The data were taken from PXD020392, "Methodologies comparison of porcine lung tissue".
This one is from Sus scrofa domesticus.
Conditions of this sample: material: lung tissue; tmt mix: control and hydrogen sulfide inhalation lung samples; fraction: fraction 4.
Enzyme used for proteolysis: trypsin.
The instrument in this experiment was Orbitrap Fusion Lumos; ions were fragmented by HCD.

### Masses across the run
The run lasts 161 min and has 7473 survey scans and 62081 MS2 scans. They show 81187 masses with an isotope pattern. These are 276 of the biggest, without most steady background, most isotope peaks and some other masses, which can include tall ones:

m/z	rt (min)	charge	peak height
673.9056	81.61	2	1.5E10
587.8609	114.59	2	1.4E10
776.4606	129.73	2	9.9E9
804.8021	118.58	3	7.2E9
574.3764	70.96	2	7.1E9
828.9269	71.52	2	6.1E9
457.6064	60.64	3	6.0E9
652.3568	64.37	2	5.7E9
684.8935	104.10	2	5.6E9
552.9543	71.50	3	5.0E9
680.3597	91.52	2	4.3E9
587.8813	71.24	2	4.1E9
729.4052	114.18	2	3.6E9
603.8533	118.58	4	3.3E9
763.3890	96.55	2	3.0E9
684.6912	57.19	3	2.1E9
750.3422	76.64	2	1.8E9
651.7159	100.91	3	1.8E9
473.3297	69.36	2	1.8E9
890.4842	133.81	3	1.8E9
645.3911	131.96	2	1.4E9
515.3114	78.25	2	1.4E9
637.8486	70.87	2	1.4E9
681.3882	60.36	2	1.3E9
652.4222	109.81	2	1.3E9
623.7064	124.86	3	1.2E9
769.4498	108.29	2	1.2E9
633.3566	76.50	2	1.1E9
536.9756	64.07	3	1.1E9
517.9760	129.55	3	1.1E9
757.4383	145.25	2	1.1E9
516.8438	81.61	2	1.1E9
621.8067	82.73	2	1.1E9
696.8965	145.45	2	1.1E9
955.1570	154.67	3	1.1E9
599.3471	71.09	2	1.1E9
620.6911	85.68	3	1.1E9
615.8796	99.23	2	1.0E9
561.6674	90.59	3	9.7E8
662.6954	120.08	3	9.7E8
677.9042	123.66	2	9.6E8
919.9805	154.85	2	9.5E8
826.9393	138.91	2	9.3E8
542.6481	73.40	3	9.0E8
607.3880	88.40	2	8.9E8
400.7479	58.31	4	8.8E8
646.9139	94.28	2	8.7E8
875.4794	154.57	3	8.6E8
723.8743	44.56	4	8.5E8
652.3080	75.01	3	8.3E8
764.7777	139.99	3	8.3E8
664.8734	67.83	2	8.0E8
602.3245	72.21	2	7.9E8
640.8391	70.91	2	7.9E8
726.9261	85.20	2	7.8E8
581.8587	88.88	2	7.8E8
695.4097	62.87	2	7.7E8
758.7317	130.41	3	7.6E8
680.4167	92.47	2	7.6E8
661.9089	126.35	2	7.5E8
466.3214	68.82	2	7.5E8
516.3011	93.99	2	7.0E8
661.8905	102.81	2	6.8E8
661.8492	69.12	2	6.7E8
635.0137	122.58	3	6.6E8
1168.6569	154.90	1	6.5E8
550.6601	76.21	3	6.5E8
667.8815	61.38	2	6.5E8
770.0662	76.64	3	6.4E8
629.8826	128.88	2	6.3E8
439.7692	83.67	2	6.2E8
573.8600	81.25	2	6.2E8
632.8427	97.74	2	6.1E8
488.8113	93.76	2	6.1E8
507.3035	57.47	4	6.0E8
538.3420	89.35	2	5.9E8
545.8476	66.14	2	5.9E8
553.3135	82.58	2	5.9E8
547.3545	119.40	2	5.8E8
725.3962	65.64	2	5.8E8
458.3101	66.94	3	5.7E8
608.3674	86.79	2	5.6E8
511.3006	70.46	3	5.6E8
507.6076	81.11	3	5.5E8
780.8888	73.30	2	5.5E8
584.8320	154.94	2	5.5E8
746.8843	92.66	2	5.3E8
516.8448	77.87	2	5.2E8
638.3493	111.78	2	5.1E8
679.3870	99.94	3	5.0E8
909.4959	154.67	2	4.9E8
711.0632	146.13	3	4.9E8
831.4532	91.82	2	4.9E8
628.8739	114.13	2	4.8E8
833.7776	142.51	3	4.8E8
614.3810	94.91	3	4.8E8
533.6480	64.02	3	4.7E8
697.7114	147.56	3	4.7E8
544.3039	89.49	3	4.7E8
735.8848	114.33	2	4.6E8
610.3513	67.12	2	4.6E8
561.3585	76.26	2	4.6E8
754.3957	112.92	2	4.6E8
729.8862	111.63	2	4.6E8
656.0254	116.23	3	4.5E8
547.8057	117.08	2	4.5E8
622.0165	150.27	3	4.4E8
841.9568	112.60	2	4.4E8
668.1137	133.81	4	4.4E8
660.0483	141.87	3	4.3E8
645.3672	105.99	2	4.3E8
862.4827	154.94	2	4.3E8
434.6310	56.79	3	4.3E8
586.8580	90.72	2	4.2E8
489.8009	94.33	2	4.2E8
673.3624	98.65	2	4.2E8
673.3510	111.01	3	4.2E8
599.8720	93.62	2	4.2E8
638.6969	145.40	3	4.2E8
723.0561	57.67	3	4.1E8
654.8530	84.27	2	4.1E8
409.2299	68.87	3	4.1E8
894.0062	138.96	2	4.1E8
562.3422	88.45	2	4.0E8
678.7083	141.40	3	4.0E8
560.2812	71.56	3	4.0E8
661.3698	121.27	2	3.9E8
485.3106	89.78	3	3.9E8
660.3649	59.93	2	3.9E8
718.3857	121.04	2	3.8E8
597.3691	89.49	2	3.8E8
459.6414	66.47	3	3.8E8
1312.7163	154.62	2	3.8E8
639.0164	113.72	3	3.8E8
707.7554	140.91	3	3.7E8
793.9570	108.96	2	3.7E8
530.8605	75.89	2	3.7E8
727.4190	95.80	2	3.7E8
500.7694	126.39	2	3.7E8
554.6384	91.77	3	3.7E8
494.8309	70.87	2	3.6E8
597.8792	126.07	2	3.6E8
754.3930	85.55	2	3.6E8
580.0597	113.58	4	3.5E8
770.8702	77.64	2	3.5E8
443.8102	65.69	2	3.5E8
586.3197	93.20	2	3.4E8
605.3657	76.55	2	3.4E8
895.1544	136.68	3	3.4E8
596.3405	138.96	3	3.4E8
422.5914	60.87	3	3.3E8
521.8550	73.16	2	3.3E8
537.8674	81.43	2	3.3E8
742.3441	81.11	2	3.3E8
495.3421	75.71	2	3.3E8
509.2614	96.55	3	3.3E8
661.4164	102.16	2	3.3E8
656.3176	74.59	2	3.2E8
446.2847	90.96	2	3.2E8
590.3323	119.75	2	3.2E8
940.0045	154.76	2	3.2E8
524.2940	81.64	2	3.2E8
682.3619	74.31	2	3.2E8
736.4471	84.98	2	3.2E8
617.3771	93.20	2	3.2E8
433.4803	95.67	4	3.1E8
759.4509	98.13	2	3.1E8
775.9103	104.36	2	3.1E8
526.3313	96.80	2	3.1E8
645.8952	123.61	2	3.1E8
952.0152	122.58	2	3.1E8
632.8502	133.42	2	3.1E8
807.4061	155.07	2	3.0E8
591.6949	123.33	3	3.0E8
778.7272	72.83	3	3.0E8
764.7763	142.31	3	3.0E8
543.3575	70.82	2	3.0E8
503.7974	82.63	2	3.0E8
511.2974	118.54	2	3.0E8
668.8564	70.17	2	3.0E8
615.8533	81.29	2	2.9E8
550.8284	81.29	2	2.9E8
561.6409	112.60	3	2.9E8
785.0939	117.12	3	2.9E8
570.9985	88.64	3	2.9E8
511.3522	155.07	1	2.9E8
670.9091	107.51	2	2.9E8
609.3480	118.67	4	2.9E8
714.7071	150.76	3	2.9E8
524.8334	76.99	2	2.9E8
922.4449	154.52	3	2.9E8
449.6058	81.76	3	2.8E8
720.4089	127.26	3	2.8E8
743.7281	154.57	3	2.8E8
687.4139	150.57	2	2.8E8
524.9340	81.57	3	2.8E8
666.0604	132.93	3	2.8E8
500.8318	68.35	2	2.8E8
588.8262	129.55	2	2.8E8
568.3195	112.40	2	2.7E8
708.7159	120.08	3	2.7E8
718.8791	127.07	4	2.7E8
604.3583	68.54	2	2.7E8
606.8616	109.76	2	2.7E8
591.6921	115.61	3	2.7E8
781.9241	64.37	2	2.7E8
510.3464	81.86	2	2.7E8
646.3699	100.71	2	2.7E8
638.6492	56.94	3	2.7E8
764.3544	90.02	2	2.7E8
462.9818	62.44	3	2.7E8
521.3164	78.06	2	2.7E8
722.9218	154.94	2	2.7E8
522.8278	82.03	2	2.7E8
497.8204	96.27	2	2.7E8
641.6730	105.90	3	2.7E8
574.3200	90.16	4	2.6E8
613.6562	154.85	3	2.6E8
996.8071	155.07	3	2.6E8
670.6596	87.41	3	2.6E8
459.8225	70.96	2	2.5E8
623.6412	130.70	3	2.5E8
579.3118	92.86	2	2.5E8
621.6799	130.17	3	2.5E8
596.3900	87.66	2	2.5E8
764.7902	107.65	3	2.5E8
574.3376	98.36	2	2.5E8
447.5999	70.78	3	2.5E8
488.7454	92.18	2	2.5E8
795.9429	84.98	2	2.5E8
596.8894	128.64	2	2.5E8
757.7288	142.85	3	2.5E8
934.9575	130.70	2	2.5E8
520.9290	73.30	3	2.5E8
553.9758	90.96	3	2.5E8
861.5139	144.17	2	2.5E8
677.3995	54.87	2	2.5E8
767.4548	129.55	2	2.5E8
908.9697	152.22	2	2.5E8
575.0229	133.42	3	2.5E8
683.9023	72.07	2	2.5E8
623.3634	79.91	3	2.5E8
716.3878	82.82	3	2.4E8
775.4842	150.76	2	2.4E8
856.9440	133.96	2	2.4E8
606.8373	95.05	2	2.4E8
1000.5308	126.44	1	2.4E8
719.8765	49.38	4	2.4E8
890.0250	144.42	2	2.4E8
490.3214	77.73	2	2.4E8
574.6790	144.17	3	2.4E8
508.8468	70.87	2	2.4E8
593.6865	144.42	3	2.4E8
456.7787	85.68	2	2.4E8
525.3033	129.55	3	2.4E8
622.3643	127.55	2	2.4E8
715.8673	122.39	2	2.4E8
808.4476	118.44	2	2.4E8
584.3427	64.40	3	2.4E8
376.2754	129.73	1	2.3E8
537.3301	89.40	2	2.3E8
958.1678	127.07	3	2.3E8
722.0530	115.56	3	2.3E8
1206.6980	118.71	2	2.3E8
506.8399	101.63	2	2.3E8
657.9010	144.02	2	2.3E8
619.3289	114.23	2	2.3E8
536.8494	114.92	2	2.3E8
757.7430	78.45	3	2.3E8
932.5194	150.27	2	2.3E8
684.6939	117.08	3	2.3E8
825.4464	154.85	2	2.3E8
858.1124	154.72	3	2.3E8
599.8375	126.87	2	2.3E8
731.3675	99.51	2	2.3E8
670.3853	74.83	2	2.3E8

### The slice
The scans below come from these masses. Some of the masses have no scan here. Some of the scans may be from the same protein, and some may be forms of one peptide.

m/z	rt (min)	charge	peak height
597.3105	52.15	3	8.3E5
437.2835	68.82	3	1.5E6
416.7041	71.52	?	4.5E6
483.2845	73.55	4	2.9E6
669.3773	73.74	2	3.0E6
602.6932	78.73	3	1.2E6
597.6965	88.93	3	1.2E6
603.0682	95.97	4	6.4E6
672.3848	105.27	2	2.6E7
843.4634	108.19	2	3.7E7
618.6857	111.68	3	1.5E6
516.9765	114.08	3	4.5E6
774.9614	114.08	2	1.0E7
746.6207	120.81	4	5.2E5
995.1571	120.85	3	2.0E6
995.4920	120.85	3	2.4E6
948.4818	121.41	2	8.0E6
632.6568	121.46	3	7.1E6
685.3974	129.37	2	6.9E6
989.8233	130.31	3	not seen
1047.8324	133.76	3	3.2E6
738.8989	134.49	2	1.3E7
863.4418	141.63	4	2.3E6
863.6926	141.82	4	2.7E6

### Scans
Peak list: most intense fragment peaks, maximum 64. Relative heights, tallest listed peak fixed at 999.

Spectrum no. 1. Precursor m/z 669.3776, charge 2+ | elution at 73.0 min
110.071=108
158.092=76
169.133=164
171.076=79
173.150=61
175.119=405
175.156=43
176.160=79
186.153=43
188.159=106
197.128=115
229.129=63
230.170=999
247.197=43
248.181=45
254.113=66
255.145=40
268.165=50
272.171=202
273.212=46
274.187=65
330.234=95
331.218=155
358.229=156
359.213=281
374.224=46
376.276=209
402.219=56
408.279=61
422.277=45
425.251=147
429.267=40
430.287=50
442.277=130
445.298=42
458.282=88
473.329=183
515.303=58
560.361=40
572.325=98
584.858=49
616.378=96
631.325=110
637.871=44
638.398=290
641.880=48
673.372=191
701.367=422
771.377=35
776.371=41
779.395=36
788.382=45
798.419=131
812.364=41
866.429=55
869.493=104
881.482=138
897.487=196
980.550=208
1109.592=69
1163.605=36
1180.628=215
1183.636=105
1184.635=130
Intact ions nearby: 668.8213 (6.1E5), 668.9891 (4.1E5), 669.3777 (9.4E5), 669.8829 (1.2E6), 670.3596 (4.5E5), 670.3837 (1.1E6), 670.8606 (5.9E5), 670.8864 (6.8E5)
Interpreted peaks:
y1+ +K(tmt) 376.28
y2+ +P 473.33
y3+ +S 560.36
b1+ +(tmt)-Q 358.23
b2+ +A 429.27
b4+ +SD 631.33
a1+ 330.23
tag ion 230.17
Peptide: (tmt)-QASDFSPK(tmt)
How sure: moderate
Protein: Ig mu chain C region (A0A8D0WBN2), if the peptide is right

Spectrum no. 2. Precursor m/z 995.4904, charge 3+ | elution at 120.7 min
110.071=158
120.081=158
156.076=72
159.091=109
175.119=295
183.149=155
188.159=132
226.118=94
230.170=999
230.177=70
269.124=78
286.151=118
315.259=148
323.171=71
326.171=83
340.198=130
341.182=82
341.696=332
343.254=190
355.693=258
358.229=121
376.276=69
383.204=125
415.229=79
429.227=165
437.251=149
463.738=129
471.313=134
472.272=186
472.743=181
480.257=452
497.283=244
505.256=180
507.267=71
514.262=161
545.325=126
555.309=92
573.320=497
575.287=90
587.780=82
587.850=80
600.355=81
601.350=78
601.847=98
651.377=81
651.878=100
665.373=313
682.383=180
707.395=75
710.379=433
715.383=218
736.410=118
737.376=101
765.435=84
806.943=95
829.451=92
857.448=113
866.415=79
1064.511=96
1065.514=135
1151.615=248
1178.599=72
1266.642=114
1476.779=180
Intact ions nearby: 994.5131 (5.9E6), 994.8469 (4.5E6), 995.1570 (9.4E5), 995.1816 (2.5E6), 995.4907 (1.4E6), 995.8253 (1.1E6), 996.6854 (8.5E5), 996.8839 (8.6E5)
Interpreted peaks:
y1+ +R 175.12
y4+ +PPQ 497.28
y6+ +PA 665.37
y7+ +A 736.41
y12+ 1151.62
y13+ +D 1266.64
y15+ +PI 1476.78
b1+ +(tmt)-Q 358.23
b2+ +N 472.27
b3+ +T 573.32
b4+ +H 710.38
b4++ 355.69
b5+ +F 857.45
b5++ 429.23
b6++ +S 472.74
y2-NH3+ 286.15
y3-NH3+ 383.20
y4-NH3+ 480.26
b3-H2O+ 555.31
b6-H2O++ 463.74
b7-H2O++ 514.26
b8-H2O++ 587.78
a3+ 545.33
a4+ 682.38
a5+ 829.45
PQ internal 226.12
PPQ internal 323.17
PID internal 326.17
imm H 110.07
imm F 120.08
imm W 159.09
tag ion 230.17
Peptide: (tmt)-QNTHFSTM(ox)EWPIDGGTSLAPAPPQR via the M+1 peak
How sure: high
Protein: LLGL scribble cell polarity complex component 2 (A0A480TIR6)

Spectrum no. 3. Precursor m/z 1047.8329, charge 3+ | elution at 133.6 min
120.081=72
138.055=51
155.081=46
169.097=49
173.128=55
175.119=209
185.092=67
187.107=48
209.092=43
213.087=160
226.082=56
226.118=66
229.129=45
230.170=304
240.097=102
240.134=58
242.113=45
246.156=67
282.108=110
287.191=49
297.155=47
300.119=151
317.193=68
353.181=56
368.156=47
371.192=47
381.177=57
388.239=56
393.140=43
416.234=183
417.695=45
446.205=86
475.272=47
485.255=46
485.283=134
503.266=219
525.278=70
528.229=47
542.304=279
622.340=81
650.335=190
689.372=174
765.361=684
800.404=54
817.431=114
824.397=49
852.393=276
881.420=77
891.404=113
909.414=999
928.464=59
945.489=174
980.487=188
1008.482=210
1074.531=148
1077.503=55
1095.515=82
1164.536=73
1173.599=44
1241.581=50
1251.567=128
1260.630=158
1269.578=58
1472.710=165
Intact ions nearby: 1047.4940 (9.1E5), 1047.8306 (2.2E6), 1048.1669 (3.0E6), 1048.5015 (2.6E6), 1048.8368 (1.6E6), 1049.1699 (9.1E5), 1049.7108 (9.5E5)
Interpreted peaks:
y1+ +R 175.12
y2+ +A 246.16
y3+ +A 317.19
y5+ +PA 485.28
y6+ +G 542.30
y7+ +F 689.37
y8+ +Q 817.43
y9+ +Q 945.49
y10+ +E 1074.53
y11+ +V 1173.60
y12+ +S 1260.63
y14+ +PD 1472.71
b1+ +(tmt)-G 287.19
b2+ +E 416.23
b3+ +S 503.27
b4+ +F 650.34
b5+ +D 765.36
b6+ +S 852.39
b7+ +G 909.41
b8+ +V 1008.48
b9+ +S 1095.52
b11+ +SS 1269.58
y2-NH3+ 229.13
y6-NH3+ 525.28
y8-NH3+ 800.40
y9-NH3+ 928.46
b3-H2O+ 485.26
b7-H2O+ 891.40
b9-H2O+ 1077.50
b10-H2O+ 1164.54
b11-H2O+ 1251.57
a2+ 388.24
a3+ 475.27
a4+ 622.34
a6+ 824.40
a7+ 881.42
a8+ 980.49
a11+ 1241.58
GP internal 155.08
PA internal 169.10
PD-CO internal 185.09
VS internal 187.11
PD internal 213.09
GPA internal 226.12
PAA internal 240.13
PDS-H2O internal 282.11
GPAA internal 297.16
PDS internal 300.12
PDSVE internal 528.23
imm F 120.08
tag ion 230.17
Peptide: (tmt)-GESFDSGVSSSIGTEPDSVEQQFGPAAAR
How sure: very high
Protein: Zinc finger and BTB domain-containing protein 20 (ZBTB20, A0A8D1KC61)

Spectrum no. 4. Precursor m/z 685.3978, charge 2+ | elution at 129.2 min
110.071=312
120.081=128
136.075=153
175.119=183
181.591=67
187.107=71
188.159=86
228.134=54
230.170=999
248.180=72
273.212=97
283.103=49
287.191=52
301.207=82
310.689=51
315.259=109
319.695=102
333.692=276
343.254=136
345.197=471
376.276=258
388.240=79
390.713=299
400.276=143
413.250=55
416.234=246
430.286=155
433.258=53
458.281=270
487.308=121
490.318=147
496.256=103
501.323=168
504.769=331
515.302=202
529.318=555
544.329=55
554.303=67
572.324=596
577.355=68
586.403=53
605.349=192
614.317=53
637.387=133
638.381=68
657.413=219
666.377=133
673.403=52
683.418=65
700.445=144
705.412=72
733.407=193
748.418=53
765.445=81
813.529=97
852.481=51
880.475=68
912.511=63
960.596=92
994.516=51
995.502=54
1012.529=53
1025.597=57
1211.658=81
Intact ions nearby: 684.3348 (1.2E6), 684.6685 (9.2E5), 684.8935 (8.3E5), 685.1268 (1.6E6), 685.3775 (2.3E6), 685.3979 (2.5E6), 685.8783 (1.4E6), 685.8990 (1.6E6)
Interpreted peaks:
y1+ +K(tmt) 376.28
y2+ +N 490.32
y3+ +F 637.39
y4+ +Q 765.45
y5+ +F 912.51
y6+ +L 1025.60
b1+ +(tmt)-D 345.20
b2+ +L 458.28
b3+ +F 605.35
b4+ +Q 733.41
b5+ +F 880.48
b6+ +N 994.52
y4-NH3+ 748.42
a2+ 430.29
a3+ 577.36
a4+ 705.41
a5+ 852.48
imm F 120.08
tag ion 230.17
Peptide: (tmt)-DLFQFNK(tmt)
How sure: very high
Protein: LLGL scribble cell polarity complex component 2 (A0A480TIR6)

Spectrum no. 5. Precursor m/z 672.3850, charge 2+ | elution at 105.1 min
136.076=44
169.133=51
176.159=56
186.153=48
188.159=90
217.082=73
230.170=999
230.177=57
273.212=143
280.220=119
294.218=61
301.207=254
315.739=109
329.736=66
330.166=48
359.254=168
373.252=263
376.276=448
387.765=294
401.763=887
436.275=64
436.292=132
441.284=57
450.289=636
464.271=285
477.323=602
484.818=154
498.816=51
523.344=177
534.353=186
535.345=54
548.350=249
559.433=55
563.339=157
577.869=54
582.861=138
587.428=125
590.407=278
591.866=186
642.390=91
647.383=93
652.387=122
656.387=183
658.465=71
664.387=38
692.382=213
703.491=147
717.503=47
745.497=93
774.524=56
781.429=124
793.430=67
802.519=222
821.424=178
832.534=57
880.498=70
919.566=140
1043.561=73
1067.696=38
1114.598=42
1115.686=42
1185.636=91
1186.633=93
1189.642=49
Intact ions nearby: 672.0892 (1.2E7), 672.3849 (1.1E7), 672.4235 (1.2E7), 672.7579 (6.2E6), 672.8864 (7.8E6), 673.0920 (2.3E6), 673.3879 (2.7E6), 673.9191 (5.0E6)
Interpreted peaks:
y1+ +K(tmt) 376.28
y2+ +F 523.34
y3+ +E 652.39
y4+ +E 781.43
y5+ +V 880.50
y6+ +Y 1043.56
b1+ +(tmt)-A 301.21
b2+ +Y 464.27
b3+ +V 563.34
b4+ +E 692.38
b5+ +E 821.42
a1+ 273.21
a2+ 436.28
a3+ 535.35
a4+ 664.39
a5+ 793.43
imm Y 136.08
tag ion 230.17
Peptide: (tmt)-AYVEEFK(tmt)
How sure: very high
Protein: Peptidase M1 leukotriene A4 hydrolase/aminopeptidase C-terminal domain-containing protein (A0A8D0PTZ9)

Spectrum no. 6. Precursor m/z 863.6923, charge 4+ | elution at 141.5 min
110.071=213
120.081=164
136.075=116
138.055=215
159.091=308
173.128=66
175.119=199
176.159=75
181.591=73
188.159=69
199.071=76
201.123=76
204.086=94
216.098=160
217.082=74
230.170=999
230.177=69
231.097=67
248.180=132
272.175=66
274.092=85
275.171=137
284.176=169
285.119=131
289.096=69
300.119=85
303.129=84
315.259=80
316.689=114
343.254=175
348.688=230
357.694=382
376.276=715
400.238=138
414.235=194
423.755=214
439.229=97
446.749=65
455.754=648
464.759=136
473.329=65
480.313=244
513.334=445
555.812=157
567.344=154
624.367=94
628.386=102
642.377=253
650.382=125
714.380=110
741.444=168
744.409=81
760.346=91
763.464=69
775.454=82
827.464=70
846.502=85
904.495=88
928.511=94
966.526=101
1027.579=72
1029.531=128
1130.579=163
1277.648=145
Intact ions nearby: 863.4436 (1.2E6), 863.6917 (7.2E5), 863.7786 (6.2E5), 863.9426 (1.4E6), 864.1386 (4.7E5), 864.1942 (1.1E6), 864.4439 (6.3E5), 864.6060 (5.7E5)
Interpreted peaks:
y1+ +K(tmt) 376.28
y2+ +H 513.33
y3+ +E 642.38
y4+ +V 741.44
y6+ +C(cam)Q 1029.53
y7+ +T 1130.58
y8+ +F 1277.65
b1+ +(tmt)-L 343.25
b2+ +H 480.31
b3+ +S 567.34
b3++ 284.18
b4+ +M(ox) 714.38
b4++ 357.69
b5+ +L 827.46
b5++ 414.24
b6+ +T 928.51
b6++ 464.76
b7+ +V 1027.58
y3-H2O+ 624.37
b3-H2O++ 275.17
b4-CH4SO+ 650.38
b4-H2O++ 348.69
b5-CH4SO+ 763.46
b6-H2O++ 455.75
b8-H2O++ 555.81
a1+ 315.26
TV-CO internal 173.13
ES-H2O internal 199.07
TV internal 201.12
SQ internal 216.10
ES internal 217.08
TE internal 231.10
SQS-H2O internal 285.12
C(cam)Q internal 289.10
SQS internal 303.13
imm H 110.07
imm F 120.08
imm W 159.09
tag ion 230.17
Peptide: (tmt)-LHSM(ox)LTVTESEWLSQSVFTC(cam)QVEHK(tmt) via the M+1 peak
How sure: very high
Protein: Ig mu chain C region (A0A8D0WBN2)

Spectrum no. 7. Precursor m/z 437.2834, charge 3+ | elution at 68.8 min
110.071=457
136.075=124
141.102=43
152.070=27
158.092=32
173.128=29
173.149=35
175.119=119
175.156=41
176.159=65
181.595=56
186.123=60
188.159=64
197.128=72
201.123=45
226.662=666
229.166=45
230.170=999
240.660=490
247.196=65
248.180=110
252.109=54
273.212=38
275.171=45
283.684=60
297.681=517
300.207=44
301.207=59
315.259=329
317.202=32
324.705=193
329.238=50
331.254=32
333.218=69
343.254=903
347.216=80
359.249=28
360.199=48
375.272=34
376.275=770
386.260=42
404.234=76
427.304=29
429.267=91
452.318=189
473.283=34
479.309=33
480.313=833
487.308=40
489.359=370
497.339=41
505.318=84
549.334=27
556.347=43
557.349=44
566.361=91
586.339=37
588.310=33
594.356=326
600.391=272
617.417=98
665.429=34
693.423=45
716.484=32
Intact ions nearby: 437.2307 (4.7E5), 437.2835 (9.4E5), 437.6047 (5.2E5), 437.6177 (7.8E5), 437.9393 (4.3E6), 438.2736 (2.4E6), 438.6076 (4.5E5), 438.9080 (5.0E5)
Interpreted peaks:
y1+ +K(tmt) 376.28
y2+ +I 489.36
y3+ +Q 617.42
y4+ +V 716.48
b1+ +(tmt)-L 343.25
b2+ +H 480.31
b2++ 240.66
b3+ +N 594.36
b3++ 297.68
b4+ +V 693.42
b4++ 347.22
y1-NH3+ 359.25
y3-NH3+ 600.39
a1+ 315.26
a2+ 452.32
a3+ 566.36
a4+ 665.43
HN internal 252.11
imm H 110.07
tag ion 230.17
Peptide: (tmt)-LHNVQIK(tmt)
How sure: very high
Protein: T-lymphocyte activation antigen CD86 (CD86, A0A8D1WS32)

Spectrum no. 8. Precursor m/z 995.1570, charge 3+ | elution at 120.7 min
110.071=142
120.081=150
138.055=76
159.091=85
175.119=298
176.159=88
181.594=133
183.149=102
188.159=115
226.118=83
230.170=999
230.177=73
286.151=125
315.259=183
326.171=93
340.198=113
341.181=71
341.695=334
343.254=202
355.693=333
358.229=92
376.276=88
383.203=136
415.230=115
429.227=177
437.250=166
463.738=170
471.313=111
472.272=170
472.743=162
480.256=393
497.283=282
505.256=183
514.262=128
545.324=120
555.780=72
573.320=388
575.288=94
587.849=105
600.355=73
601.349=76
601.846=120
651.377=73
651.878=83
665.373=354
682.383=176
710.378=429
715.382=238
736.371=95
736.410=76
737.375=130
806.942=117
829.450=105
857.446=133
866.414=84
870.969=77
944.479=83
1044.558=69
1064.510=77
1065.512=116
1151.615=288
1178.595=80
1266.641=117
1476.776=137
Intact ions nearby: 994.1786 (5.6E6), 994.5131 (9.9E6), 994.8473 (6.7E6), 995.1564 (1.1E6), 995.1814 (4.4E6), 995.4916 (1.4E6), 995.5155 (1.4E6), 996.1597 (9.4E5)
Interpreted peaks:
y1+ +R 175.12
y4+ +PPQ 497.28
y6+ +PA 665.37
y7+ +A 736.41
y12+ 1151.62
y13+ +D 1266.64
y15+ +PI 1476.78
b1+ +(tmt)-Q 358.23
b2+ +N 472.27
b3+ +T 573.32
b4+ +H 710.38
b4++ 355.69
b5+ +F 857.45
b5++ 429.23
b6+ +S 944.48
b6++ 472.74
y2-NH3+ 286.15
y3-NH3+ 383.20
y4-NH3+ 480.26
b6-H2O++ 463.74
b7-H2O++ 514.26
a3+ 545.32
a4+ 682.38
a5+ 829.45
PQ internal 226.12
PID internal 326.17
imm H 110.07
imm F 120.08
imm W 159.09
tag ion 230.17
Peptide: (tmt)-QNTHFSTM(ox)EWPIDGGTSLAPAPPQR
How sure: very high
Protein: LLGL scribble cell polarity complex component 2 (A0A480TIR6)
Probable second peptide in the scan: (tmt)-LQEDK(tmt)EQM(ox)AQQLAQETQGFQR [z=3] - b2+ 471.31, b3+ 600.36, b4+ 715.38, y6+ 736.37, y9+ 1064.51

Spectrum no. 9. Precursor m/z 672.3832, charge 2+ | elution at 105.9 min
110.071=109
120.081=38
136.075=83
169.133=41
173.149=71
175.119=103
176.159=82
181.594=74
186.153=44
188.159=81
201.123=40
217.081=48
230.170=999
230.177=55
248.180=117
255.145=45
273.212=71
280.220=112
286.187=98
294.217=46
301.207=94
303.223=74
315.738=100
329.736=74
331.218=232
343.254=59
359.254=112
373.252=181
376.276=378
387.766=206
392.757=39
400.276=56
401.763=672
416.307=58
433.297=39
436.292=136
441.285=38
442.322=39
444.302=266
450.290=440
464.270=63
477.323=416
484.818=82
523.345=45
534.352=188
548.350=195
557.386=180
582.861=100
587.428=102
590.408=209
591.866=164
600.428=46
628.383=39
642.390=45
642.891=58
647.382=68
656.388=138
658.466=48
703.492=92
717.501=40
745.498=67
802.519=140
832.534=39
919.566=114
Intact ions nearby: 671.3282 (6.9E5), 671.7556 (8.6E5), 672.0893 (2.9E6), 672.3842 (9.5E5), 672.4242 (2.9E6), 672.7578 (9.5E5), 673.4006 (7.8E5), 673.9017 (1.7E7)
Same precursor as scan 5. Recurring here: that scan's b1+, b2+, y1+ and y2+.
Interpreted peaks:
y1+ +K(tmt) 376.28
y2+ +F 523.35
b1+ +(tmt)-A 301.21
b2+ +Y 464.27
y1-NH3+ 359.25
a1+ 273.21
imm F 120.08
imm Y 136.08
tag ion 230.17
Peptide: (tmt)-AYVEEFK(tmt)
How sure: low
Protein: Peptidase M1 leukotriene A4 hydrolase/aminopeptidase C-terminal domain-containing protein (A0A8D0PTZ9), if the peptide is right

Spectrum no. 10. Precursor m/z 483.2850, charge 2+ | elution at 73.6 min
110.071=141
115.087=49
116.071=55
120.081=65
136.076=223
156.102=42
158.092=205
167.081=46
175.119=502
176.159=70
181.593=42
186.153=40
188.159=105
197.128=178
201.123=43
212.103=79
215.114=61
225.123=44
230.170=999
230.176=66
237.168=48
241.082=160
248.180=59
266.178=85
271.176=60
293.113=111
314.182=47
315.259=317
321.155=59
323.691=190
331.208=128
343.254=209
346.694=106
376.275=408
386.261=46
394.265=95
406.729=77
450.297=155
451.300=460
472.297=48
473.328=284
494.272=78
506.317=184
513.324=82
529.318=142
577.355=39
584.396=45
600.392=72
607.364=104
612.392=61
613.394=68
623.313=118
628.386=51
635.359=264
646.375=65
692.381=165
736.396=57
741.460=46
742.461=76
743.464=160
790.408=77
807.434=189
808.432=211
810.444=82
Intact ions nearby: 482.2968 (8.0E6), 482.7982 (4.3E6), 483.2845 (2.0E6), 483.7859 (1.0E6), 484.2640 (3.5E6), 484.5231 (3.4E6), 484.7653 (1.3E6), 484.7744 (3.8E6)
Interpreted peaks: none made
Peptide: unassigned

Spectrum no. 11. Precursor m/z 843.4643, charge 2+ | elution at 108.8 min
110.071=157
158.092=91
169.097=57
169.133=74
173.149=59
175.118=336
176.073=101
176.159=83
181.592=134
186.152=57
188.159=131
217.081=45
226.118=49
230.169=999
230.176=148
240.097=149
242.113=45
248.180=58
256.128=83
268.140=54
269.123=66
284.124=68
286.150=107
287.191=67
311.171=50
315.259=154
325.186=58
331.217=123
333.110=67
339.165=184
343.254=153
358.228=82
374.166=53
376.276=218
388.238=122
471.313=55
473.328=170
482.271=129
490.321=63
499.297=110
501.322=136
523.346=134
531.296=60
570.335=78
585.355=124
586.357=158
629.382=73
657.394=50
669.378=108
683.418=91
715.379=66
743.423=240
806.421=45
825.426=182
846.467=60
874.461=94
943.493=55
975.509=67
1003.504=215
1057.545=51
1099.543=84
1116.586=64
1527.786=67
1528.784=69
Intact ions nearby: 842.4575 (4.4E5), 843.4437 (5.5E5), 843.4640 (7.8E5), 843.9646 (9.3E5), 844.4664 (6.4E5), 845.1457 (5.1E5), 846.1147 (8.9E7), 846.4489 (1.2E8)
Interpreted peaks:
y1+ +R 175.12
y4+ +PVQ 499.30
y5+ +A 570.34
y6+ +L 683.42
y8+ +ME 943.49
y9+ +N 1057.55
b1+ +(tmt)-T 331.22
b2+ +G 388.24
b3+ +L 501.32
b4+ +Q 629.38
b5+ +N 743.42
b6+ +M 874.46
b7+ +E 1003.50
b8+ +L 1116.59
y1-NH3+ 158.09
y2-NH3+ 286.15
y4-NH3+ 482.27
a3+ 473.33
a6+ 846.47
a7+ 975.51
PVQ internal 325.19
tag ion 230.17
Peptide: (tmt)-TGLQNMELAPVQR
How sure: very high
Protein: LLGL scribble cell polarity complex component 2 (A0A480TIR6)

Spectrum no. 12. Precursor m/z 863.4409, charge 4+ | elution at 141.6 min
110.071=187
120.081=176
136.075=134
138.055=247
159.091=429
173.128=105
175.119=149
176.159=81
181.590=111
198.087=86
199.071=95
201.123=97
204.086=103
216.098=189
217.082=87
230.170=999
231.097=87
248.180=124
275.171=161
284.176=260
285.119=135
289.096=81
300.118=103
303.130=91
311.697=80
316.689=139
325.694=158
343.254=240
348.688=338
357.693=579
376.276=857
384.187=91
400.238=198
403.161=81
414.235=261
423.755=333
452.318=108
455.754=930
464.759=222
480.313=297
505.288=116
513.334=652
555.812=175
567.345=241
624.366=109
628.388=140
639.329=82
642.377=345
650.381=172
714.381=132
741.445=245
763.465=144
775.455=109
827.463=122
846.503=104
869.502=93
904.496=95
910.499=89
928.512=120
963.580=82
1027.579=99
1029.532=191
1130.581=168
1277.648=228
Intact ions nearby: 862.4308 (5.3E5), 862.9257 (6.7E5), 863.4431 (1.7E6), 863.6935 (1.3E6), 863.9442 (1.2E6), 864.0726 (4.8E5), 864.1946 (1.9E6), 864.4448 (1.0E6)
Interpreted peaks:
y1+ +K(tmt) 376.28
y2+ +H 513.33
y3+ +E 642.38
y4+ +V 741.45
y5+ +Q 869.50
y6+ +C(cam) 1029.53
y7+ +T 1130.58
y8+ +F 1277.65
y8++ 639.33
b1+ +(tmt)-L 343.25
b2+ +H 480.31
b3+ +S 567.35
b3++ 284.18
b4+ +M(ox) 714.38
b4++ 357.69
b5+ +L 827.46
b5++ 414.24
b6+ +T 928.51
b6++ 464.76
b7+ +V 1027.58
y3-H2O+ 624.37
b3-H2O++ 275.17
b4-CH4SO+ 650.38
b4-H2O++ 348.69
b5-CH4SO+ 763.47
b6-H2O+ 910.50
b6-H2O++ 455.75
b7-CH4SO+ 963.58
b7-H2O++ 505.29
b8-H2O++ 555.81
a2+ 452.32
TV-CO internal 173.13
SQ-H2O internal 198.09
ES-H2O internal 199.07
TV internal 201.12
SQ internal 216.10
ES internal 217.08
TE internal 231.10
SQS-H2O internal 285.12
C(cam)Q internal 289.10
SQS internal 303.13
SEW internal 403.16
imm H 110.07
imm F 120.08
imm W 159.09
tag ion 230.17
Peptide: (tmt)-LHSM(ox)LTVTESEWLSQSVFTC(cam)QVEHK(tmt)
How sure: very high
Protein: Ig mu chain C region (A0A8D0WBN2)

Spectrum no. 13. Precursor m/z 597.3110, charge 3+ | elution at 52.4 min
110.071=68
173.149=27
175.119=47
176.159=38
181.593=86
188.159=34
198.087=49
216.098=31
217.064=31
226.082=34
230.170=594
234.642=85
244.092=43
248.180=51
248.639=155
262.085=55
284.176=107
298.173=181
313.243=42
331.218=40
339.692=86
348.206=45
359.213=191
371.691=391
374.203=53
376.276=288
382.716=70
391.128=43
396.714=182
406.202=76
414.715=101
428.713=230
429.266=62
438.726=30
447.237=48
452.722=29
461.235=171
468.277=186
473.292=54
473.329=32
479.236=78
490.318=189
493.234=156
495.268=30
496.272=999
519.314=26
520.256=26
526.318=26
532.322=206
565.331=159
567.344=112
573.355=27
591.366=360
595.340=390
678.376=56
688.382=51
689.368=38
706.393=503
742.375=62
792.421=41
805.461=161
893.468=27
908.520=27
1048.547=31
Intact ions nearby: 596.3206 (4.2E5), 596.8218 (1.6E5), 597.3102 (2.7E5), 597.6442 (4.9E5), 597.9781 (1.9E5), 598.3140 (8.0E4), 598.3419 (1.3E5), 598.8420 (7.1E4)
Interpreted peaks:
y1+ +K(tmt) 376.28
y2+ +N 490.32
y3+ +T 591.37
y4+ +D 706.39
y5+ +V 805.46
y7+ +NE 1048.55
b1+ +(tmt)-E 359.21
b2+ +H 496.27
b2++ 248.64
b3+ +V 595.34
b3++ 298.17
b4+ +M(ox) 742.38
b4++ 371.69
b5++ +N 428.71
b6++ +E 493.23
y2-NH3+ 473.29
y3-H2O+ 573.36
y4-H2O+ 688.38
y4-NH3+ 689.37
b4-CH4SO+ 678.38
b5-CH4SO+ 792.42
a1+ 331.22
a2+ 468.28
a3+ 567.34
TN-H2O internal 198.09
TN internal 216.10
NE-H2O internal 226.08
NE internal 244.09
M(ox)N internal 262.09
M(ox)NE internal 391.13
imm H 110.07
tag ion 230.17
Peptide: (tmt)-EHVM(ox)NEVDTNK(tmt)
How sure: very high
Protein: EF-hand domain-containing protein (NUCB2, F1S9A4)

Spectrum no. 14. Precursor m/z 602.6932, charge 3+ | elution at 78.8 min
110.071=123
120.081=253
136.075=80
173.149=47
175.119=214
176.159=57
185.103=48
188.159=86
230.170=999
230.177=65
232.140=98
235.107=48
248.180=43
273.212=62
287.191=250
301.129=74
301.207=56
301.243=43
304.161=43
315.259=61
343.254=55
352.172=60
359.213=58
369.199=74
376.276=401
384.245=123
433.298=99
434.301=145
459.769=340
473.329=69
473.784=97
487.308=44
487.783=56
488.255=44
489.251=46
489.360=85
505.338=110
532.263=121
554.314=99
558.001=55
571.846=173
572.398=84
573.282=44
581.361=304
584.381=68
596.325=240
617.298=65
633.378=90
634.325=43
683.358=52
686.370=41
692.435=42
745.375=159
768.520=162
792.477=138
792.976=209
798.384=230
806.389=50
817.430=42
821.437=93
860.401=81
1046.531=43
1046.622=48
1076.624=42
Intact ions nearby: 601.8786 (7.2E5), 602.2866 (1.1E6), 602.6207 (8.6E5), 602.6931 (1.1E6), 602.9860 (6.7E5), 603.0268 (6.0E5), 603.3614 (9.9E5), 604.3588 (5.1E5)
Interpreted peaks:
y1+ +K(tmt) 376.28
y2+ +L 489.36
b1+ +(tmt)-E 359.21
b2+ +E 488.26
b3+ +E 617.30
b4++ +K(tmt) 487.78
y3-CH4SO+ 572.40
y5-CH4SO+ 768.52
precursor-CH4SO+++ 581.36
tag ion 230.17
Peptide: (tmt)-EEEK(tmt)PVM(ox)LK(tmt)
How sure: high
Protein: Inositol 1,4,5-trisphosphate receptor (ITPR1, A0A8D1A129)
Probable second peptide in the scan: (tmt)-GPPDSDFDGGVYHGR [z=3] - y1+ 175.12, y2+ 232.14, y3+ 369.20, b2+ 384.25, y4+ 532.26, b4+ 596.33, b5+ 683.36, y7+ 745.38, b6+ 798.38, y8+ 860.40

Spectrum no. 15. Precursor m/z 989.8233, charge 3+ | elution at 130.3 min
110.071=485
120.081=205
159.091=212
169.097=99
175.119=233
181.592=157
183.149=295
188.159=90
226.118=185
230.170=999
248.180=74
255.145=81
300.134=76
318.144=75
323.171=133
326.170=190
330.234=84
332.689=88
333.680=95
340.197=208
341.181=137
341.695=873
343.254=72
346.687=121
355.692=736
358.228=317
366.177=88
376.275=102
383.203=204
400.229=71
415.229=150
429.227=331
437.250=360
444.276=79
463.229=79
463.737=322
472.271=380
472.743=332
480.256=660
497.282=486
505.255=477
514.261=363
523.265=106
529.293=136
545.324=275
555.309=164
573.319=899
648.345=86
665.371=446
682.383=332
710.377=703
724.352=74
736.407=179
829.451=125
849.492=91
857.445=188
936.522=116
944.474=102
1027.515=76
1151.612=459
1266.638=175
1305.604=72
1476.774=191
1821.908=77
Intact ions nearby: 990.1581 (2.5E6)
Relative to scan 8, the neutral mass is about 16.00 Da lighter. Recurring here: that scan's b6++, y1+, y4+, y6+, y7+, y12+, y13+ and y15+.
Interpreted peaks:
y1+ +R 175.12
y3+ +PQ 400.23
y4+ +P 497.28
y6+ +PA 665.37
y7+ +A 736.41
y8+ +L 849.49
y9+ +S 936.52
y12+ +GGT 1151.61
y13+ +D 1266.64
y15+ +PI 1476.77
b1+ +(tmt)-Q 358.23
b2+ +N 472.27
b3+ +T 573.32
b4+ +H 710.38
b4++ 355.69
b5+ +F 857.45
b5++ 429.23
b6+ +S 944.47
b6++ 472.74
b7++ +T 523.27
b9+ +ME 1305.60
y3-NH3+ 383.20
y4-NH3+ 480.26
y6-NH3+ 648.35
b3-H2O+ 555.31
b4-H2O++ 346.69
b6-H2O++ 463.74
b7-H2O+ 1027.52
b7-H2O++ 514.26
a1+ 330.23
a2+ 444.28
a3+ 545.32
a4+ 682.38
a5+ 829.45
AP internal 169.10
PQ internal 226.12
PPQ internal 323.17
PID internal 326.17
imm H 110.07
imm F 120.08
imm W 159.09
tag ion 230.17
Peptide: (tmt)-QNTHFSTMEWPIDGGTSLAPAPPQR
How sure: very high
Protein: LLGL scribble cell polarity complex component 2 (A0A480TIR6)

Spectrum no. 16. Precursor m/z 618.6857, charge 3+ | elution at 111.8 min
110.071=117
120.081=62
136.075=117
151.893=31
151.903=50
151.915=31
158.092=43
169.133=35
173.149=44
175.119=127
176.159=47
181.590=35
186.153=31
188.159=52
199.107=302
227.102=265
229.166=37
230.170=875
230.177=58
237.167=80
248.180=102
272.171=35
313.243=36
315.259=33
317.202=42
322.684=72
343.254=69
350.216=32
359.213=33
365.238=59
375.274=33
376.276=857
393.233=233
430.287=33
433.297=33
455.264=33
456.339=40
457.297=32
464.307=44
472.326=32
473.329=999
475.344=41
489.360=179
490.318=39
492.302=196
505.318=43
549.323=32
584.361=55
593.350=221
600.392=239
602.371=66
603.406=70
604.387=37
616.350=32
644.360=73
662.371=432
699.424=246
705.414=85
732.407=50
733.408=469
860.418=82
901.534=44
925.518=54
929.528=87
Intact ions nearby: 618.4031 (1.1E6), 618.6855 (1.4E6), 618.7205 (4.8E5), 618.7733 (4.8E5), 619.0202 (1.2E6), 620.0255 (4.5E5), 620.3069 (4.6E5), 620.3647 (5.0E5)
Interpreted peaks:
y1+ +K(tmt) 376.28
y2+ +P 473.33
y2++ 237.17
y3+ +E 602.37
y4+ +P 699.42
y4++ 350.22
y6+ +PE 925.52
b1+ +(tmt)-Y 393.23
b2+ +V 492.30
b3+ +T 593.35
b4+ +S(-h2o) 662.37
b5+ +A 733.41
b7+ +PV 929.53
y3-H2O+ 584.36
b4-H2O+ 644.36
a1+ 365.24
a2+ 464.31
a5+ 705.41
a7+ 901.53
PE-CO internal 199.11
PE internal 227.10
imm Y 136.08
tag ion 230.17
Peptide: (tmt)-YVTS(-h2o)APVPEPEPK(tmt)
How sure: high
Protein: Ig mu chain C region (A0A8D0WBN2)

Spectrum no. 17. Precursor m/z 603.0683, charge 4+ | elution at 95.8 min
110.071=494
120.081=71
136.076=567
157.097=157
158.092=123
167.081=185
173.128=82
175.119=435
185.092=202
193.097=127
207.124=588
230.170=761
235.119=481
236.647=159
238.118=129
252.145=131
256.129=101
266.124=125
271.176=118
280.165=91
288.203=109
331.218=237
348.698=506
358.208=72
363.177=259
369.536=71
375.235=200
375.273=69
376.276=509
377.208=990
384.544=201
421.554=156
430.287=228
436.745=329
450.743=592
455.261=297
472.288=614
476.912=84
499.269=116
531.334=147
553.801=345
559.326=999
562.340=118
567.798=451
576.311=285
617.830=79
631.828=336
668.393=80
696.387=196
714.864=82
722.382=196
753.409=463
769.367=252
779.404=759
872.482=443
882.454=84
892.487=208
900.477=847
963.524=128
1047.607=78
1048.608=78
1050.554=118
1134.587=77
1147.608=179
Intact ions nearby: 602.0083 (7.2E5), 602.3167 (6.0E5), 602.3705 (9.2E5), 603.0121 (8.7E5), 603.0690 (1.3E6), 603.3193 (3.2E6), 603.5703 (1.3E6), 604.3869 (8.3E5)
Interpreted peaks:
y1+ +R 175.12
y2+ +L 288.20
y3+ +S 375.24
y4+ +P 472.29
y4++ 236.65
y5++ +S 280.17
y6+ +Y 722.38
y7+ +G 779.40
y8+ +L 892.49
y9+ +A 963.52
y10+ +S 1050.55
y11+ +P 1147.61
b1+ +(tmt)-T 331.22
b2+ +V 430.29
b3+ +E 559.33
b4+ +H 696.39
b4++ 348.70
b5+ +G 753.41
b5++ 377.21
b6+ +F 900.48
b6++ 450.74
b7++ +P 499.27
b8+ +H 1134.59
b8++ 567.80
b9++ +Q 631.83
b9+++ 421.55
y1-NH3+ 158.09
y2-NH3+ 271.18
y3-NH3+ 358.21
y4-NH3+ 455.26
b11-H2O++ 714.86
a3+ 531.33
a4+ 668.39
a6+ 872.48
PS-CO internal 157.10
PS-H2O internal 167.08
PS internal 185.09
PH-CO internal 207.12
PH internal 235.12
PSA-H2O internal 238.12
PSA internal 256.13
HQ internal 266.12
PHQ internal 363.18
imm H 110.07
imm F 120.08
imm Y 136.08
tag ion 230.17
Peptide: (tmt)-TVEHGFPHQPSALGYSPSLR
How sure: very high
Protein: LLGL scribble cell polarity complex component 2 (A0A480TIR6)

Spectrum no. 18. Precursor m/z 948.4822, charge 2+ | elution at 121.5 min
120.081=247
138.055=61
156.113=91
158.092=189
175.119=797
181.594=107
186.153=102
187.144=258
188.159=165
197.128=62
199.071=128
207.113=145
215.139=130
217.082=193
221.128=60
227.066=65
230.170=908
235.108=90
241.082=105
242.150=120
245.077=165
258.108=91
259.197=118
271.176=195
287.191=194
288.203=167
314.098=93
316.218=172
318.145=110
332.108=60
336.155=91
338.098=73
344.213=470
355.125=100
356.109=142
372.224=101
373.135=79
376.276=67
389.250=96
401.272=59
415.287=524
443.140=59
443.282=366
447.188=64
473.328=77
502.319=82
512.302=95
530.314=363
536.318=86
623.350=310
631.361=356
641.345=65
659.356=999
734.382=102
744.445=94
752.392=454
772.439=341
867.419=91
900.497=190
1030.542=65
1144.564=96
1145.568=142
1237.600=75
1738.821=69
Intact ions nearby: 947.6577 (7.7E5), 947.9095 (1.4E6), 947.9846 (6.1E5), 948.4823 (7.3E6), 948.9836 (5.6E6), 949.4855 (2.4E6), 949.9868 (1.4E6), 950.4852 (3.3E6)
Interpreted peaks:
y1+ +R 175.12
y2+ +L 288.20
y3+ +T 389.25
y4+ +F 536.32
y5+ +S 623.35
y6+ +E 752.39
y7+ +D 867.42
y10+ +LQE 1237.60
b1+ +(tmt)-G 287.19
b2+ +G 344.21
b3+ +V 443.28
b4+ +S 530.31
b5+ +E 659.36
b6+ +L 772.44
b7+ +Q 900.50
b9+ +ED 1144.56
y1-NH3+ 158.09
y2-NH3+ 271.18
y3-NH3+ 372.22
y6-H2O+ 734.38
b4-H2O+ 512.30
b5-H2O+ 641.35
a1+ 259.20
a2+ 316.22
a3+ 415.29
a4+ 502.32
a5+ 631.36
a6+ 744.45
TL-CO internal 187.14
TL-H2O internal 197.13
SE-H2O internal 199.07
SF-CO internal 207.11
TL internal 215.14
SE internal 217.08
ED-H2O internal 227.07
SF internal 235.11
LQ internal 242.15
ED internal 245.08
QE internal 258.11
DES-H2O internal 314.10
SFT-H2O internal 318.15
DES internal 332.11
SFT internal 336.16
QED-H2O internal 355.13
QED internal 373.14
imm F 120.08
tag ion 230.17
Peptide: (tmt)-GGVSELQEDESFTLR
How sure: very high
Protein: LLGL scribble cell polarity complex component 2 (A0A480TIR6)

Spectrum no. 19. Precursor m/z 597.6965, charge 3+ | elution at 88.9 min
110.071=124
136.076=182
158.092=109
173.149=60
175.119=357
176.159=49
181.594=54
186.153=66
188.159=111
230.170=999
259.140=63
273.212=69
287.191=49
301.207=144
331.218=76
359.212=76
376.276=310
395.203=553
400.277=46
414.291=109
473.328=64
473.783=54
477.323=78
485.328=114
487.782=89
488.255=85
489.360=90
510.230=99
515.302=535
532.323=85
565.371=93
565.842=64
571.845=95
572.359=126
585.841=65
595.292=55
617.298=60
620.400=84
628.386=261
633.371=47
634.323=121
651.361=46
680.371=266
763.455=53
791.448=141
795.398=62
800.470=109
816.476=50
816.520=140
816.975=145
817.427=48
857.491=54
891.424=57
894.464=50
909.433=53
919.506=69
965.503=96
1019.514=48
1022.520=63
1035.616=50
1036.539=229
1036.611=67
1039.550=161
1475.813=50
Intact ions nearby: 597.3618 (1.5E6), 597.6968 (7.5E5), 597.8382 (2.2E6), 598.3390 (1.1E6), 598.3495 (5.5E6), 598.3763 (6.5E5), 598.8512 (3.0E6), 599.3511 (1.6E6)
Interpreted peaks:
y1+ +K(tmt) 376.28
y2+ +L 489.36
y3+ +M 620.40
y5+ +PV 816.52
b1+ +(tmt)-E 359.21
b2+ +E 488.26
b3+ +E 617.30
b4++ +K(tmt) 487.78
b6++ +PV 585.84
b7++ +M 651.36
a1+ 331.22
tag ion 230.17
Peptide: (tmt)-EEEK(tmt)PVMLK(tmt) via the M+1 peak
How sure: high
Protein: Inositol 1,4,5-trisphosphate receptor (ITPR1, A0A8D1A129)

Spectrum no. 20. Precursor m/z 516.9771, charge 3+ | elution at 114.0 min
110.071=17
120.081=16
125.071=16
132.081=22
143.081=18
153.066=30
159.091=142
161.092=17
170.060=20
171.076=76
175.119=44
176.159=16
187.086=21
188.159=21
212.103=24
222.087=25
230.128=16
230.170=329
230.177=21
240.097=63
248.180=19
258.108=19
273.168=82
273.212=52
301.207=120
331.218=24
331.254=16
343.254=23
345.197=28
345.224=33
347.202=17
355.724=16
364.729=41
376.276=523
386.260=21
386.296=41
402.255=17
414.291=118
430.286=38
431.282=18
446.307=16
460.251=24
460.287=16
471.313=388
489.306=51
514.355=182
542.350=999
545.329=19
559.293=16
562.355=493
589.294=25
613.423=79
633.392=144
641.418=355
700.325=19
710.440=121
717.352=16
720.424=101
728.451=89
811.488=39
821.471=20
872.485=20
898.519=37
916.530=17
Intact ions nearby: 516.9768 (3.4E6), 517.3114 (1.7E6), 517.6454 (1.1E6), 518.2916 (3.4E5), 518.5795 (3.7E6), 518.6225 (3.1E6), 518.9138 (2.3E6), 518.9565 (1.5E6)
Interpreted peaks:
y1+ +K(tmt) 376.28
y2+ +W 562.36
y3+ +A 633.39
y4+ +S 720.42
y5+ +T 821.47
b1+ +(tmt)-A 301.21
b2+ +I 414.29
b3+ +G 471.31
b4+ +A 542.35
b5+ +V 641.42
b6+ +S 728.45
b8+ +TS 916.53
y2-NH3+ 545.33
y2-NH3++ 273.17
b6-H2O+ 710.44
b7-H2O+ 811.49
b8-H2O+ 898.52
a1+ 273.21
a2+ 386.30
a4+ 514.36
a5+ 613.42
imm W 159.09
tag ion 230.17
Peptide: (tmt)-AIGAVSTSAWK(tmt)
How sure: very high
Protein: Peptidase M1 leukotriene A4 hydrolase/aminopeptidase C-terminal domain-containing protein (A0A8D0PTZ9)

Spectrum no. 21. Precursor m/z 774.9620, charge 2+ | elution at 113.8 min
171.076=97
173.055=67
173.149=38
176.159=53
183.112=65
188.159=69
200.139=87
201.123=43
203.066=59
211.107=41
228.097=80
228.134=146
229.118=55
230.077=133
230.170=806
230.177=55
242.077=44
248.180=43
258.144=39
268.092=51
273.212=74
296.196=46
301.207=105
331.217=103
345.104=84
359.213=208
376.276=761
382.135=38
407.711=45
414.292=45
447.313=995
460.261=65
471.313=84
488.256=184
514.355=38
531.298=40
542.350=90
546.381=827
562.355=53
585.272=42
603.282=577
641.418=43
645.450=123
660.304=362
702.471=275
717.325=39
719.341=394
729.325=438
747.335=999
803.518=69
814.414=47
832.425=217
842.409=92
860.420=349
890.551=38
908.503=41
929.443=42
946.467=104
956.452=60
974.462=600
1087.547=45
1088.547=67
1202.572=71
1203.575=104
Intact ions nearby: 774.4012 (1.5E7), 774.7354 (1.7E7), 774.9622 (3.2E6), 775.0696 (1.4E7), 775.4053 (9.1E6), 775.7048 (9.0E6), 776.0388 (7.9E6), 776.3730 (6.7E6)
Same neutral mass as scan 20, at another charge and at about the same time. Shared peaks include that scan's b1+, b2+, b3+, b4+, b5+, y1+ and y2+.
Interpreted peaks:
y1+ +K(tmt) 376.28
y2+ +W 562.36
y6+ 908.50
b1+ +(tmt)-A 301.21
b2+ +I 414.29
b3+ +G 471.31
b4+ +A 542.35
b5+ +V 641.42
y8-NH3++ 531.30
a1+ 273.21
a4+ 514.36
tag ion 230.17
Peptide: (tmt)-AIGAVSTSAWK(tmt)
How sure: high
Protein: Peptidase M1 leukotriene A4 hydrolase/aminopeptidase C-terminal domain-containing protein (A0A8D0PTZ9)

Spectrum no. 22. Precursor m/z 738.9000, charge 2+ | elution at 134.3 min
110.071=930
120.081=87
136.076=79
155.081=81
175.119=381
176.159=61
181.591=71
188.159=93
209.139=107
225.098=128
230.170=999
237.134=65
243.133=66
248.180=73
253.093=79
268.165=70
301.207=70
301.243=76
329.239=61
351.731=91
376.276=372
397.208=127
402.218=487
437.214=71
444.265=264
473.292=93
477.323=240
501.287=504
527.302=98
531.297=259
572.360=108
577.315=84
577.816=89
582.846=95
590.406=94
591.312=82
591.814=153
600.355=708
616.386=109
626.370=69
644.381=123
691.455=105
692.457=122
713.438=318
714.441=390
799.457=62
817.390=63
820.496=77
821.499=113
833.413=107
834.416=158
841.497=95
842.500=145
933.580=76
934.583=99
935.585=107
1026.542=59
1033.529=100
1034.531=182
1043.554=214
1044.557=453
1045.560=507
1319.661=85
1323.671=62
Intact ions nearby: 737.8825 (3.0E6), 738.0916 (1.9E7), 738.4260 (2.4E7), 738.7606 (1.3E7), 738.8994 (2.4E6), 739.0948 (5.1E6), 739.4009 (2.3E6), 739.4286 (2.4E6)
Interpreted peaks:
y1+ +R 175.12
y3+ +FD 437.21
y7+ 833.41
y9+ +SI 1033.53
b1+ +(tmt)-V 329.24
b2+ +D 444.27
b3+ +S 531.30
b4+ +I 644.38
b4-H2O+ 626.37
a1+ 301.24
a4+ 616.39
imm F 120.08
tag ion 230.17
Peptide: (tmt)-VDSIPGLEFDR
How sure: high
Protein: Peptidase M1 leukotriene A4 hydrolase/aminopeptidase C-terminal domain-containing protein (A0A8D0PTZ9)
Probable second peptide in the scan: (tmt)-GDVVLQSDHVIETLTK(tmt) [z=3] - y1+ 376.28, b2+ 402.22, y2+ 477.32, b3+ 501.29, y3+ 590.41, b4+ 600.36, y4+ 691.46, b5+ 713.44, y5+ 820.50, b6+ 841.50, y6+ 933.58, b8+ 1043.55

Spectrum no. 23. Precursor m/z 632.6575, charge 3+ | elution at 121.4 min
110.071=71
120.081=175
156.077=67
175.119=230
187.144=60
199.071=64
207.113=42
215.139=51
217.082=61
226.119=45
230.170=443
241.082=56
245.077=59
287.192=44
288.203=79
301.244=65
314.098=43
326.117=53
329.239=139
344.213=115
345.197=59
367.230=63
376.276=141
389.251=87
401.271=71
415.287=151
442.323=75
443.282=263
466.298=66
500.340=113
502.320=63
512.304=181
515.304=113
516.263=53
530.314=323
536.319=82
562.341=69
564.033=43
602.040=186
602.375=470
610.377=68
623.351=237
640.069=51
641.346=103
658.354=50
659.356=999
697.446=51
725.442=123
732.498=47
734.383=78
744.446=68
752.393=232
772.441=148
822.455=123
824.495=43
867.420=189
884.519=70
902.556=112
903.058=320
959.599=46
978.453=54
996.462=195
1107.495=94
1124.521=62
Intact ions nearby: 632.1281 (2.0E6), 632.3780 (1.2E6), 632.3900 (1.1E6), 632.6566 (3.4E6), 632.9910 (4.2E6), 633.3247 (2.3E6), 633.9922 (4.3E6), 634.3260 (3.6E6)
The same neutral mass as scan 18, at another charge and at about the same time. Recurring here: that scan's b6+, y1+, y2+, y3+, y4+, y5+, y6+ and y7+.
Interpreted peaks:
y1+ +R 175.12
y2+ +L 288.20
y3+ +T 389.25
y4+ +F 536.32
y5+ +S 623.35
y6+ +E 752.39
y7+ +D 867.42
y8+ +E 996.46
y9+ +Q 1124.52
b1+ +(tmt)-G 287.19
b2+ +G 344.21
b3+ +V 443.28
b4+ +S 530.31
b5+ +E 659.36
b6+ +L 772.44
y6-H2O+ 734.38
y8-H2O+ 978.45
y9-NH3+ 1107.50
b4-H2O+ 512.30
b5-H2O+ 641.35
a3+ 415.29
a4+ 502.32
a6+ 744.45
TL-CO internal 187.14
SE-H2O internal 199.07
TL internal 215.14
SE internal 217.08
ED internal 245.08
imm F 120.08
tag ion 230.17
Peptide: (tmt)-GGVSELQEDESFTLR
How sure: very high
Protein: LLGL scribble cell polarity complex component 2 (A0A480TIR6)

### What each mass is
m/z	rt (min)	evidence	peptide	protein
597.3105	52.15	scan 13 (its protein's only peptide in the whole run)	(tmt)-EHVM(ox)NEVDTNK(tmt)	NUCB2 (rests on one peptide)
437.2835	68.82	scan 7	(tmt)-LHNVQIK(tmt)	CD86
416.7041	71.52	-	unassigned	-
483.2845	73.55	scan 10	unassigned	-
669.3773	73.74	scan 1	(tmt)-QASDFSPK(tmt) (uncertain)	Ig mu chain C region (A0A8D0WBN2), if the peptide is right
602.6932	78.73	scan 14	(tmt)-EEEK(tmt)PVM(ox)LK(tmt)	ITPR1
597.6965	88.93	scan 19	(tmt)-EEEK(tmt)PVMLK(tmt) via the M+1 peak	ITPR1
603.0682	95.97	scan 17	(tmt)-TVEHGFPHQPSALGYSPSLR	LLGL scribble cell polarity complex component 2 (A0A480TIR6)
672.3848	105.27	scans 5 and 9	(tmt)-AYVEEFK(tmt)	Peptidase M1 leukotriene A4 hydrolase/aminopeptidase C-terminal domain-containing protein (A0A8D0PTZ9)
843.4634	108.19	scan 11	(tmt)-TGLQNMELAPVQR	LLGL scribble cell polarity complex component 2 (A0A480TIR6)
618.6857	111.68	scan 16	(tmt)-YVTS(-h2o)APVPEPEPK(tmt)	Ig mu chain C region (A0A8D0WBN2)
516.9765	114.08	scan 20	(tmt)-AIGAVSTSAWK(tmt)	Peptidase M1 leukotriene A4 hydrolase/aminopeptidase C-terminal domain-containing protein (A0A8D0PTZ9)
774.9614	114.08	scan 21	(tmt)-AIGAVSTSAWK(tmt)	Peptidase M1 leukotriene A4 hydrolase/aminopeptidase C-terminal domain-containing protein (A0A8D0PTZ9)
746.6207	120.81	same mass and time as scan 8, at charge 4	(tmt)-QNTHFSTM(ox)EWPIDGGTSLAPAPPQR	LLGL scribble cell polarity complex component 2 (A0A480TIR6)
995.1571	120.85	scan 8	(tmt)-QNTHFSTM(ox)EWPIDGGTSLAPAPPQR	LLGL scribble cell polarity complex component 2 (A0A480TIR6)
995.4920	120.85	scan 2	(tmt)-QNTHFSTM(ox)EWPIDGGTSLAPAPPQR via the M+1 peak	LLGL scribble cell polarity complex component 2 (A0A480TIR6)
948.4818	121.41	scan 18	(tmt)-GGVSELQEDESFTLR	LLGL scribble cell polarity complex component 2 (A0A480TIR6)
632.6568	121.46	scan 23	(tmt)-GGVSELQEDESFTLR	LLGL scribble cell polarity complex component 2 (A0A480TIR6)
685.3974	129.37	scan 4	(tmt)-DLFQFNK(tmt)	LLGL scribble cell polarity complex component 2 (A0A480TIR6)
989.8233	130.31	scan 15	(tmt)-QNTHFSTMEWPIDGGTSLAPAPPQR	LLGL scribble cell polarity complex component 2 (A0A480TIR6)
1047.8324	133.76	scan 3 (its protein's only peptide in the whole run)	(tmt)-GESFDSGVSSSIGTEPDSVEQQFGPAAAR	ZBTB20 (rests on one peptide)
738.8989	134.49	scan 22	(tmt)-VDSIPGLEFDR	Peptidase M1 leukotriene A4 hydrolase/aminopeptidase C-terminal domain-containing protein (A0A8D0PTZ9)
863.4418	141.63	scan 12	(tmt)-LHSM(ox)LTVTESEWLSQSVFTC(cam)QVEHK(tmt)	Ig mu chain C region (A0A8D0WBN2)
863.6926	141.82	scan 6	(tmt)-LHSM(ox)LTVTESEWLSQSVFTC(cam)QVEHK(tmt) via the M+1 peak	Ig mu chain C region (A0A8D0WBN2)

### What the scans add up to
- Scans 2, 4, 8, 11, 15, 17, 18 and 23: 5 peptides of LLGL scribble cell polarity complex component 2 (A0A480TIR6). These scans cover residues 19-45, 106-120, 410-434 and 685-697 of its 1036 residues.
- Scans 5, 20, 21 and 22: 3 peptides of Peptidase M1 leukotriene A4 hydrolase/aminopeptidase C-terminal domain-containing protein (A0A8D0PTZ9). These scans cover residues 440-446, 471-481 and 521-531 of its 650 residues. Scan 9 may belong here too.
- Scans 6, 12 and 16: 2 peptides of Ig mu chain C region (A0A8D0WBN2). These scans cover residues 364-388 and 563-575 of its 662 residues. Scan 1 may belong here too.